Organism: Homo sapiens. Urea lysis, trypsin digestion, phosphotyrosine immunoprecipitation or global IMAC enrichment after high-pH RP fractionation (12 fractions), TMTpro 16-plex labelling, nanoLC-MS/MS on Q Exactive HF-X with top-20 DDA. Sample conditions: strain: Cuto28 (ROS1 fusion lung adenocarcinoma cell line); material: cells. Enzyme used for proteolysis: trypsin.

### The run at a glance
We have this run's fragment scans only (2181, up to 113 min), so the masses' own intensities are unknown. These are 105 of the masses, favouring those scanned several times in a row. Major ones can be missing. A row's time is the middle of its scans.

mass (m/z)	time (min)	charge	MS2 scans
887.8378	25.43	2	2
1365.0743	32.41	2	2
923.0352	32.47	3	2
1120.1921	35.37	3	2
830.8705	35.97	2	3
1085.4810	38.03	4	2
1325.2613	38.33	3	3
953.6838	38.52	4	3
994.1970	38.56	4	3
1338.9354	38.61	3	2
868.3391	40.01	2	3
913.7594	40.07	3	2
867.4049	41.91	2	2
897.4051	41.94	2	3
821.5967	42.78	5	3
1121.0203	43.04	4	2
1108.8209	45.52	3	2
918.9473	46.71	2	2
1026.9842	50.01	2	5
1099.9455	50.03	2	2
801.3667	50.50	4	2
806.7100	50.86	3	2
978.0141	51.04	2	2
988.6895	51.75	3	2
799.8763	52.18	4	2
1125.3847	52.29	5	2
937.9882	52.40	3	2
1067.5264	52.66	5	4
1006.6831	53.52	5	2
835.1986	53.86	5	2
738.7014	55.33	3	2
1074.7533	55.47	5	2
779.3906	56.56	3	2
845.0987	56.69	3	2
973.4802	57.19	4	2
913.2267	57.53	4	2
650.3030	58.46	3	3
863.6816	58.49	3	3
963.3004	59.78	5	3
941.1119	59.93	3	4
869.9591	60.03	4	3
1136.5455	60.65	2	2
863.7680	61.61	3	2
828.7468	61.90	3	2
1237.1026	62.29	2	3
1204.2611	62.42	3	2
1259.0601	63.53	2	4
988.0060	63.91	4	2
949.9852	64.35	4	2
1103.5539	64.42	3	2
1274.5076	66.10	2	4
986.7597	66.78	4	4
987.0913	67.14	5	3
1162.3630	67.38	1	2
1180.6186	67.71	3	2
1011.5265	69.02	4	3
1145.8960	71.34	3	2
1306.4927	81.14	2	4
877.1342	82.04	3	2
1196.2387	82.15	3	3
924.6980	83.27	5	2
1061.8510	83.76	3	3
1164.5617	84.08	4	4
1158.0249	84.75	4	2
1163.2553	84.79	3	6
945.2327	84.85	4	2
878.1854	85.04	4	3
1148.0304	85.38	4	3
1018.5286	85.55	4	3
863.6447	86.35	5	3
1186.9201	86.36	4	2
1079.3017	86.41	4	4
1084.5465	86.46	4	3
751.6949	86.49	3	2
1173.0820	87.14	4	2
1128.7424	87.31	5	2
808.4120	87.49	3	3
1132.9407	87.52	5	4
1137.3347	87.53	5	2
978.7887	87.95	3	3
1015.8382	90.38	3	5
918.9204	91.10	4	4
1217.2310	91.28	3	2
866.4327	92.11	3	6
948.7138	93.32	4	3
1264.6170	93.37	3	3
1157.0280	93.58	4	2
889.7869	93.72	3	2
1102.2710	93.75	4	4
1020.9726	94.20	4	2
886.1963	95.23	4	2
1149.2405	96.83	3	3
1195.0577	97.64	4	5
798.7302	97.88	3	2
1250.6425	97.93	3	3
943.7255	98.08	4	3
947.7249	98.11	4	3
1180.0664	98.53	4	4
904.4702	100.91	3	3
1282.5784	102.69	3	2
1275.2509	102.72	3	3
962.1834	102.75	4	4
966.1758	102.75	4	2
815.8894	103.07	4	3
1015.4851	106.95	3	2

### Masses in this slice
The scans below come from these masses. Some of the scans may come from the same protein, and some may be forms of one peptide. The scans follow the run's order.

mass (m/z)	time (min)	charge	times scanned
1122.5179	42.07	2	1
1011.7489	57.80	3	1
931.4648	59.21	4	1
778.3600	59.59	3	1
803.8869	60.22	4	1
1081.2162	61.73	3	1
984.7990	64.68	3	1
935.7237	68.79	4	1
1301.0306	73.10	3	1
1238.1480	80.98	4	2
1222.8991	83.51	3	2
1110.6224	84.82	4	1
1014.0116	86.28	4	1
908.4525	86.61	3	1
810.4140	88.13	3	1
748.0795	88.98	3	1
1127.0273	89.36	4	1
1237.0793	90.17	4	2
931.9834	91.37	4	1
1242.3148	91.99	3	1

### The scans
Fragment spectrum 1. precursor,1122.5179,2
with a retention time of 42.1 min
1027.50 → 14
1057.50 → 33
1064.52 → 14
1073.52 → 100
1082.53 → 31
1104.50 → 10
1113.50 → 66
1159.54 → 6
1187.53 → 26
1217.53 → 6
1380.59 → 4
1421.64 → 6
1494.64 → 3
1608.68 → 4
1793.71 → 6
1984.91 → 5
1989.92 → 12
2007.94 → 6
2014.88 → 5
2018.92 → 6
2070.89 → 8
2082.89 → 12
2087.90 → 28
Identified fragments: 1027.50: b6 | 1057.50: y5 | 1073.52: parent-H3PO4^2+ | 1113.50: parent-H2O^2+ | 1159.54: a7 | 1187.53: b7 | 1217.53: y6 | 1380.59: y7 | 1421.64: b9 | 1494.64: y8 | 1608.68: y9 | 1793.71: b11
Ranking:
1) [TMTpro]-TTENNYC[Carbamidomethyl]PHY[Phospho]EK[TMTpro], 99%

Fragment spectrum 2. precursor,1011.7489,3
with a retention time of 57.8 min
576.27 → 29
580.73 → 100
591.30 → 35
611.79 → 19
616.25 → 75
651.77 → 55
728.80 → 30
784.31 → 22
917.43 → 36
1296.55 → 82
Identified fragments: 591.30: b4 | 728.80: y12^2+ | 784.31: y14-NH3^2+ | 917.43: b8 | 1296.55: y11
Ranking:
1) [TMTpro]-DGGGPGGDY[Phospho]AAM[Oxidation]GAC[Carbamidomethyl]PASEQGYEEMR, 55%

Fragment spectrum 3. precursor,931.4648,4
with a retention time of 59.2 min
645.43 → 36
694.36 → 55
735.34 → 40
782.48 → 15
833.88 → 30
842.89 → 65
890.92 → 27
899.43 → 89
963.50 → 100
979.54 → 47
Identified fragments: 694.36: y10^2+ | 735.34: b10^2+ | 782.48: b4 | 833.88: b12-H2O^2+ | 842.89: b12^2+ | 890.92: b13-NH3^2+ | 899.43: b13^2+ | 963.50: y15^2+ | 979.54: y6
Ranking:
1) [TMTpro]-NLLHADSNGY[Phospho]TNLPDVVQPSHSPTENSK[TMTpro], 85%

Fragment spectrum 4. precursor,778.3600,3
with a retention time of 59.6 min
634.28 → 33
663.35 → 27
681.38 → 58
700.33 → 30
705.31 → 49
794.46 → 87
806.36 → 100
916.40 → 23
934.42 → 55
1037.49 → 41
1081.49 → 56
Identified fragments: 634.28: y5 | 681.38: b4 | 705.31: y6 | 794.46: b5 | 806.36: y7 | 934.42: y8 | 1037.49: b6 | 1081.49: y9
Ranking:
1) [TMTpro]-STSTLY[Phospho]SQFQTAESENR, 95%

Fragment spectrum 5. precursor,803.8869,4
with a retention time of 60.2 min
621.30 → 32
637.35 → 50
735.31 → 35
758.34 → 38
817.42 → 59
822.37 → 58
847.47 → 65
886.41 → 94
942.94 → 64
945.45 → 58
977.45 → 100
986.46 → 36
Identified fragments: 621.30: y13^2+ | 637.35: y7-H3PO4 | 735.31: y7 | 758.34: b6^2+ | 822.37: b7^2+ | 847.47: y9-H3PO4 | 886.41: b8^2+ | 942.94: b9^2+ | 945.45: y9 | 977.45: b10-H2O^2+ | 986.46: b10^2+
Ranking:
1) [TMTpro]-MK[TMTpro]DC[Carbamidomethyl]EY[Phospho]QQISPGAAPLPAS[Phospho]PGAR, 90%

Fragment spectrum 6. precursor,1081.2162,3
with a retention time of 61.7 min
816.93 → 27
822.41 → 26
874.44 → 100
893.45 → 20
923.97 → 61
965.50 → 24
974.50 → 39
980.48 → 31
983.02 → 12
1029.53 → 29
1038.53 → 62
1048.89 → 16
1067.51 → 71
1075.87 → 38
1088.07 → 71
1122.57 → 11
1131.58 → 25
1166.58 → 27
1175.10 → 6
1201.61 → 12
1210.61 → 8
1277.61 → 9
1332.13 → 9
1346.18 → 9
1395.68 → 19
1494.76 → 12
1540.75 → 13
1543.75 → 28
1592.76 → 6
Identified fragments: 816.93: b9^2+ | 822.41: y3 | 874.44: b10^2+ | 893.45: y4 | 923.97: b11^2+ | 965.50: b12-H2O^2+ | 974.50: b12^2+ | 980.48: y5 | 1029.53: b13-H2O^2+ | 1038.53: b13^2+ | 1067.51: y6 | 1088.07: b14^2+ | 1122.57: b15-H2O^2+ | 1131.58: b15^2+ | 1166.58: y7 | 1175.10: b16^2+ | 1201.61: b17-H2O^2+ | 1210.61: b17^2+ | 1277.61: y8-NH3 | 1332.13: b18^2+ | 1346.18: y18^2+ | 1395.68: y9 | 1494.76: y10 | 1592.76: y11-NH3
Ranking:
1) [TMTpro]-MDK[TMTpro]NASTFEDVTQVSSAY[Phospho]QK[TMTpro], 99%

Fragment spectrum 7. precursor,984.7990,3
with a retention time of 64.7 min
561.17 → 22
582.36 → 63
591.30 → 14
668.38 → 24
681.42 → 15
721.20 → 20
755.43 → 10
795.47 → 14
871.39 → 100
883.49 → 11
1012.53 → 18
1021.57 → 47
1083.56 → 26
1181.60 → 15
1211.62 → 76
Identified fragments: 561.17: int PYGY[Phospho] | 582.36: y2 | 591.30: y7^2+ | 681.42: y3 | 755.43: b4 | 795.47: y4 | 871.39: y11^2+ | 883.49: b5 | 1012.53: b6 | 1021.57: y6 | 1083.56: b7 | 1181.60: y7 | 1211.62: b8
Ranking:
1) [TMTpro]-TVYSQEAQPYGY[Phospho]C[Carbamidomethyl]PENVMK[TMTpro], 55%
2) [TMTpro]-TVYSQEAQPY[Phospho]GYC[Carbamidomethyl]PENVMK[TMTpro], 45%

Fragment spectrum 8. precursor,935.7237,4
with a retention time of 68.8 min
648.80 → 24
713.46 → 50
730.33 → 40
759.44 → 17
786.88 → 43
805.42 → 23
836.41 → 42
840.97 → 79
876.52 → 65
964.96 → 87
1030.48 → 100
Identified fragments: 648.80: b9^2+ | 730.33: b10^2+ | 759.44: int YYK[TMTpro] | 786.88: b11^2+ | 836.41: b12^2+ | 840.97: y12^2+ | 876.52: y4 | 964.96: b14^2+ | 1030.48: b15^2+
Ranking:
1) [TMTpro]-VSGDY[Phospho]GHPVYIVQEMPPQSPANIYYK[TMTpro]V, 90%

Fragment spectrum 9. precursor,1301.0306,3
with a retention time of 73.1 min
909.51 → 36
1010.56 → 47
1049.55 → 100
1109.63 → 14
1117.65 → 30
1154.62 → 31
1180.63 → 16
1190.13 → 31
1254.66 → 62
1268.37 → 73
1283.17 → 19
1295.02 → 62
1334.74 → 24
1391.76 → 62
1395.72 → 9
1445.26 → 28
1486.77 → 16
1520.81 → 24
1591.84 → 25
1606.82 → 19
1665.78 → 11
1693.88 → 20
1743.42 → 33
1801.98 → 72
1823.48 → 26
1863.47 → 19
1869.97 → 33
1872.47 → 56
Identified fragments: 909.51: y9 | 1010.56: y10 | 1049.55: b14^2+ | 1109.63: y11 | 1117.65: y19^2+ | 1154.62: b16^2+ | 1180.63: b10 | 1190.13: b17^2+ | 1254.66: b18^2+ | 1283.17: b19^2+ | 1334.74: y13 | 1391.76: y14 | 1395.72: b21^2+ | 1445.26: b22^2+ | 1486.77: b23-H2O^2+ | 1520.81: y15 | 1591.84: y16 | 1665.78: b13 | 1693.88: b27^2+ | 1743.42: b28^2+ | 1801.98: y18
Ranking:
1) [TMTpro]-GVNIGGAGSYIY[Phospho]EK[TMTpro]PLAEGPQVTGPIEVPAAR via the M+2 peak, 55%
2) [TMTpro]-GVNIGGAGSY[Phospho]IYEK[TMTpro]PLAEGPQVTGPIEVPAAR via the M+2 peak, 35%

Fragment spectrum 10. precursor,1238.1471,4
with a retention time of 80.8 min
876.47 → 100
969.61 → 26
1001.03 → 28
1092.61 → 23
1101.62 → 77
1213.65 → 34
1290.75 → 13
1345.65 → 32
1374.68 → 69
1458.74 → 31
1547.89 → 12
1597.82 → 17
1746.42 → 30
Identified fragments: 876.47: b6 | 969.61: y6 | 1001.03: y15^2+ | 1092.61: b15-H2O^2+ | 1101.62: b15^2+ | 1213.65: parent-H3PO4^4+ | 1290.75: y9 | 1345.65: b10 | 1374.68: y21^2+ | 1458.74: b11 | 1547.89: y12 | 1746.42: y25^2+
Ranking:
1) [TMTpro]-NAGDTLPQEDLPLTK[TMTpro]PEMFENPLY[Phospho]GSLSSFPK[TMTpro]PAPR, 60%

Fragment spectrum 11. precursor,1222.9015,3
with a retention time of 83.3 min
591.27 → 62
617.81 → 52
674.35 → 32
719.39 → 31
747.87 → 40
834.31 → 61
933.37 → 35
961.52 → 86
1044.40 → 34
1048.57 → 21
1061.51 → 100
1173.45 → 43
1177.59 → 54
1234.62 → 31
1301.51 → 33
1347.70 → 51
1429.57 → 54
Identified fragments: 591.27: y5 | 719.39: b4 | 834.31: y6 | 933.37: y7 | 961.52: b6 | 1044.40: y8-H2O | 1173.45: y9-NH3 | 1177.59: b8 | 1234.62: b9 | 1301.51: y10-NH3 | 1347.70: b10 | 1429.57: y11-NH3
Ranking:
1) [TMTpro]-VAEDLESEGLM[Oxidation]AEEVQAVQQQEVY[Phospho]GMMPR, 90%

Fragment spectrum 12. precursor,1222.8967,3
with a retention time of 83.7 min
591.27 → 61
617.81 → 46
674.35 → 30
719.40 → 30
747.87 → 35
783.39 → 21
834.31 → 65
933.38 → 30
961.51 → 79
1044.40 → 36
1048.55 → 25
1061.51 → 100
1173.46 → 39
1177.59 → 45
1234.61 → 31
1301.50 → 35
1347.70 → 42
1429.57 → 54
Same precursor as scan 11 and at about the same time. Shared peaks include scan 11's b6, b8, b9, b10, y5, y6 and y7.
Identified fragments: 591.27: y5 | 834.31: y6 | 933.38: y7 | 961.51: b6 | 1044.40: y8-H2O | 1048.55: b7 | 1173.46: y9-NH3 | 1177.59: b8 | 1234.61: b9 | 1301.50: y10-NH3 | 1347.70: b10 | 1429.57: y11-NH3
Ranking:
1) [TMTpro]-VAEDLESEGLM[Oxidation]AEEVQAVQQQEVY[Phospho]GMMPR, 90%

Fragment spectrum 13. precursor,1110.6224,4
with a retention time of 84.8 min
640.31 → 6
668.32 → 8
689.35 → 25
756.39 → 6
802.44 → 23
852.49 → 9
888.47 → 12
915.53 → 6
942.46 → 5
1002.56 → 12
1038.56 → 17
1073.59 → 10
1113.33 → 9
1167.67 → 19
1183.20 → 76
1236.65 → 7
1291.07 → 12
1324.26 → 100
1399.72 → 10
Identified fragments: none
Ranking: no reliable match

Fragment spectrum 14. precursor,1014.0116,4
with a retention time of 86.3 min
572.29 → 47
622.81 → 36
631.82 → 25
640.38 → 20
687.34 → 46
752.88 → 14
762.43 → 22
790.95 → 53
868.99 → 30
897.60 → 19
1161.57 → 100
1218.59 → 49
Identified fragments: 640.38: y9^2+ | 762.43: y11^2+ | 790.95: y12^2+ | 868.99: y14^2+ | 1161.57: b9 | 1218.59: y19^2+
Ranking:
1) [TMTpro]-APPC[Carbamidomethyl]SGSSITEIINPNY[Phospho]MGVGPFGPPMPLHVK[TMTpro], 60%

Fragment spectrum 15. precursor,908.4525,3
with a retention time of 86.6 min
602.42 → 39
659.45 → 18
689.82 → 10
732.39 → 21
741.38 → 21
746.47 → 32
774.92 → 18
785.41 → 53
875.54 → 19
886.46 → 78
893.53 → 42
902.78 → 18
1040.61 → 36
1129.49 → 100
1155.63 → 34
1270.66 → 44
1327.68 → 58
Identified fragments: 602.42: b3 | 659.45: b4 | 689.82: y9-H2O^2+ | 746.47: b5 | 785.41: y4 | 875.54: b6-H2O | 886.46: y5 | 893.53: b6 | 902.78: parent-NH3^3+ | 1040.61: b7 | 1129.49: y6 | 1155.63: b8 | 1270.66: b9 | 1327.68: b10
Ranking:
1) [TMTpro]-LALGSFFDDGPGIY[Phospho]TSC[Carbamidomethyl]SK[TMTpro], 99%

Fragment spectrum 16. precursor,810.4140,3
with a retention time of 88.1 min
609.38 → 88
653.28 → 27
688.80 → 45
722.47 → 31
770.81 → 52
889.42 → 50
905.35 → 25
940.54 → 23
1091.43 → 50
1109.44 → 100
Identified fragments: 609.38: y3 | 722.47: y4 | 905.35: b4-H2O | 940.54: y6 | 1091.43: b5-H2O | 1109.44: b5
Ranking:
1) [TMTpro]-Y[Phospho]C[Carbamidomethyl]NTWPVAISMLASK[TMTpro], 90%

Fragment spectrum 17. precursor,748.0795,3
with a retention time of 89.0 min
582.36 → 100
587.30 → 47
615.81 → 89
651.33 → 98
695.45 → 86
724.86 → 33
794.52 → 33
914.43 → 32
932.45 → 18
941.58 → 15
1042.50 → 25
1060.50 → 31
Identified fragments: 582.36: y2 | 695.45: y3 | 794.52: y4 | 914.43: b5-H2O | 932.45: b5 | 941.58: y5 | 1042.50: b6-H2O | 1060.50: b6
Ranking:
1) [TMTpro]-LY[Phospho]SPSQIGAFVLMK[TMTpro], 90%

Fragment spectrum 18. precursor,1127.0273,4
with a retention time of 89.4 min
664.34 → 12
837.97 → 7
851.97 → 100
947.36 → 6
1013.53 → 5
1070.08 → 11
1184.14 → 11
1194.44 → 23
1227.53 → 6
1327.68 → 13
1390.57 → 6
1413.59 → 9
Identified fragments: 851.97: b9^2+ | 1013.53: b12^2+ | 1070.08: b13^2+ | 1184.14: b15^2+ | 1194.44: y11 | 1390.57: y13
Ranking:
1) [TMTpro]-APPPVFY[Phospho]NK[TMTpro]PPEIDITC[Carbamidomethyl]WDADPVPEEEEGFEGGD, 60%

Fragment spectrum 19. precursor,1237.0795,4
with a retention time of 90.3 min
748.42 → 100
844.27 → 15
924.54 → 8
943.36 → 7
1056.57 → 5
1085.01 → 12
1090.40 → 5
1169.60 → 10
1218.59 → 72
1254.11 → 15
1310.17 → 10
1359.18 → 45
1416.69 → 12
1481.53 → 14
Identified fragments: 748.42: b4 | 924.54: y5 | 1056.57: b7 | 1085.01: y15^2+ | 1218.59: y18^2+ | 1254.11: y19^2+ | 1359.18: y21^2+ | 1416.69: y22^2+
Ranking:
1) [TMTpro]-SDLQPPNYY[Phospho]EVM[Oxidation]EFDPLAPAVTTEAIY[Phospho]EEIDAHQHK[TMTpro], 30%
2) [TMTpro]-SDLQPPNY[Phospho]YEVM[Oxidation]EFDPLAPAVTTEAIY[Phospho]EEIDAHQHK[TMTpro], 25%

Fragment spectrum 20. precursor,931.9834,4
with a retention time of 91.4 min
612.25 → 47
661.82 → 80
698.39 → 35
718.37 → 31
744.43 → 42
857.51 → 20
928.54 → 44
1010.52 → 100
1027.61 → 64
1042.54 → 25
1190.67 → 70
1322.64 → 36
Identified fragments: 661.82: y8^2+ | 698.39: int PPQYVL | 718.37: y9^2+ | 744.43: b4 | 857.51: b5 | 928.54: b6 | 1010.52: y14^2+ | 1027.61: b7 | 1190.67: b8 | 1322.64: y8
Ranking:
1) [TMTpro]-NVPEIAVYPAFEAPPQYVLPTY[Phospho]EMAVK[TMTpro], 90%

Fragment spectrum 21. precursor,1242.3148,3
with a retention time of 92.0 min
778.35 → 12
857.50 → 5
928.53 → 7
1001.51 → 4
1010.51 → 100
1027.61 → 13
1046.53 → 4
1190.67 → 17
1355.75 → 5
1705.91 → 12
The same neutral mass as scan 20, in a different charge state. A modification may sit on another residue here, which would move the fragments between the two sites. The peaks in common include that scan's b5, b7, b8 and y14^2+.
Identified fragments: 857.50: b5 | 1001.51: y14-H2O^2+ | 1010.51: y14^2+ | 1027.61: b7 | 1190.67: b8 | 1355.75: y9 | 1705.91: b13
Ranking:
1) [TMTpro]-NVPEIAVYPAFEAPPQY[Phospho]VLPTYEMAVK[TMTpro], 55%

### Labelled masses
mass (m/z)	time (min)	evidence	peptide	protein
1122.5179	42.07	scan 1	[TMTpro]-TTENNYC[Carbamidomethyl]PHY[Phospho]EK[TMTpro]	EFNB1
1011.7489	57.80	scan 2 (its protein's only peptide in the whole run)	[TMTpro]-DGGGPGGDY[Phospho]AAM[Oxidation]GAC[Carbamidomethyl]PASEQGYEEMR (uncertain)	ERBB3, if the peptide is right (rests on one peptide)
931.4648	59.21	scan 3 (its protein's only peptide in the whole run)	[TMTpro]-NLLHADSNGY[Phospho]TNLPDVVQPSHSPTENSK[TMTpro]	MINK1 (rests on one peptide)
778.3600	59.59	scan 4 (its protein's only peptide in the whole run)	[TMTpro]-STSTLY[Phospho]SQFQTAESENR	SBF1 (rests on one peptide)
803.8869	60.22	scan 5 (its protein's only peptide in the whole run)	[TMTpro]-MK[TMTpro]DC[Carbamidomethyl]EY[Phospho]QQISPGAAPLPAS[Phospho]PGAR	ZDHHC18 (rests on one peptide)
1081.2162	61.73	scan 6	[TMTpro]-MDK[TMTpro]NASTFEDVTQVSSAY[Phospho]QK[TMTpro]	CTTN
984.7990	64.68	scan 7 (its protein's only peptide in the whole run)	[TMTpro]-TVYSQEAQPYGY[Phospho]C[Carbamidomethyl]PENVMK[TMTpro] (site uncertain)	PATJ (rests on one peptide)
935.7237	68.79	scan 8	[TMTpro]-VSGDY[Phospho]GHPVYIVQEMPPQSPANIYYK[TMTpro]V	EFNB1 (or a close relative)
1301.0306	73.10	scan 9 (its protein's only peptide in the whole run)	[TMTpro]-GVNIGGAGSYIY[Phospho]EK[TMTpro]PLAEGPQVTGPIEVPAAR via the M+2 peak (site uncertain)	CRIP2 (rests on one peptide)
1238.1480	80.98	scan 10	[TMTpro]-NAGDTLPQEDLPLTK[TMTpro]PEMFENPLY[Phospho]GSLSSFPK[TMTpro]PAPR (uncertain)	INPP5D, if the peptide is right
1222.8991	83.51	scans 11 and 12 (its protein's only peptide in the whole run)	[TMTpro]-VAEDLESEGLM[Oxidation]AEEVQAVQQQEVY[Phospho]GMMPR	SPTAN1 (rests on one peptide)
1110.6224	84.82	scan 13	no label	-
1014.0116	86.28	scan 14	[TMTpro]-APPC[Carbamidomethyl]SGSSITEIINPNY[Phospho]MGVGPFGPPMPLHVK[TMTpro] (uncertain)	INPP5D, if the peptide is right
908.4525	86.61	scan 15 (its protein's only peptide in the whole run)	[TMTpro]-LALGSFFDDGPGIY[Phospho]TSC[Carbamidomethyl]SK[TMTpro]	IQCJ-SCHIP1 (or a close relative) (rests on one peptide)
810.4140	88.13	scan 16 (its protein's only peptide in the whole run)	[TMTpro]-Y[Phospho]C[Carbamidomethyl]NTWPVAISMLASK[TMTpro]	SORD (rests on one peptide)
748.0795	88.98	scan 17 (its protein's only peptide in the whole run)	[TMTpro]-LY[Phospho]SPSQIGAFVLMK[TMTpro]	HSPA9 (rests on one peptide)
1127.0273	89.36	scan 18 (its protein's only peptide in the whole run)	[TMTpro]-APPPVFY[Phospho]NK[TMTpro]PPEIDITC[Carbamidomethyl]WDADPVPEEEEGFEGGD (uncertain)	DBN1, if the peptide is right (rests on one peptide)
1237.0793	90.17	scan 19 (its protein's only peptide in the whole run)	[TMTpro]-SDLQPPNYY[Phospho]EVM[Oxidation]EFDPLAPAVTTEAIY[Phospho]EEIDAHQHK[TMTpro] (only a guess)	TOM1L1, if the peptide is right (rests on one peptide)
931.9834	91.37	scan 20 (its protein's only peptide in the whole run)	[TMTpro]-NVPEIAVYPAFEAPPQYVLPTY[Phospho]EMAVK[TMTpro]	LAPTM4A (rests on one peptide)
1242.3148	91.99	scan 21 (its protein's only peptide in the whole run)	[TMTpro]-NVPEIAVYPAFEAPPQY[Phospho]VLPTYEMAVK[TMTpro] (uncertain)	LAPTM4A, if the peptide is right (rests on one peptide)

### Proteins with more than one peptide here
- Scans 1 and 8: 2 peptides of Ephrin-B1 (EFNB1, P98172). These scans cover residues 308-346 of its 346 residues. 1 of the peptides could also come from a close relative.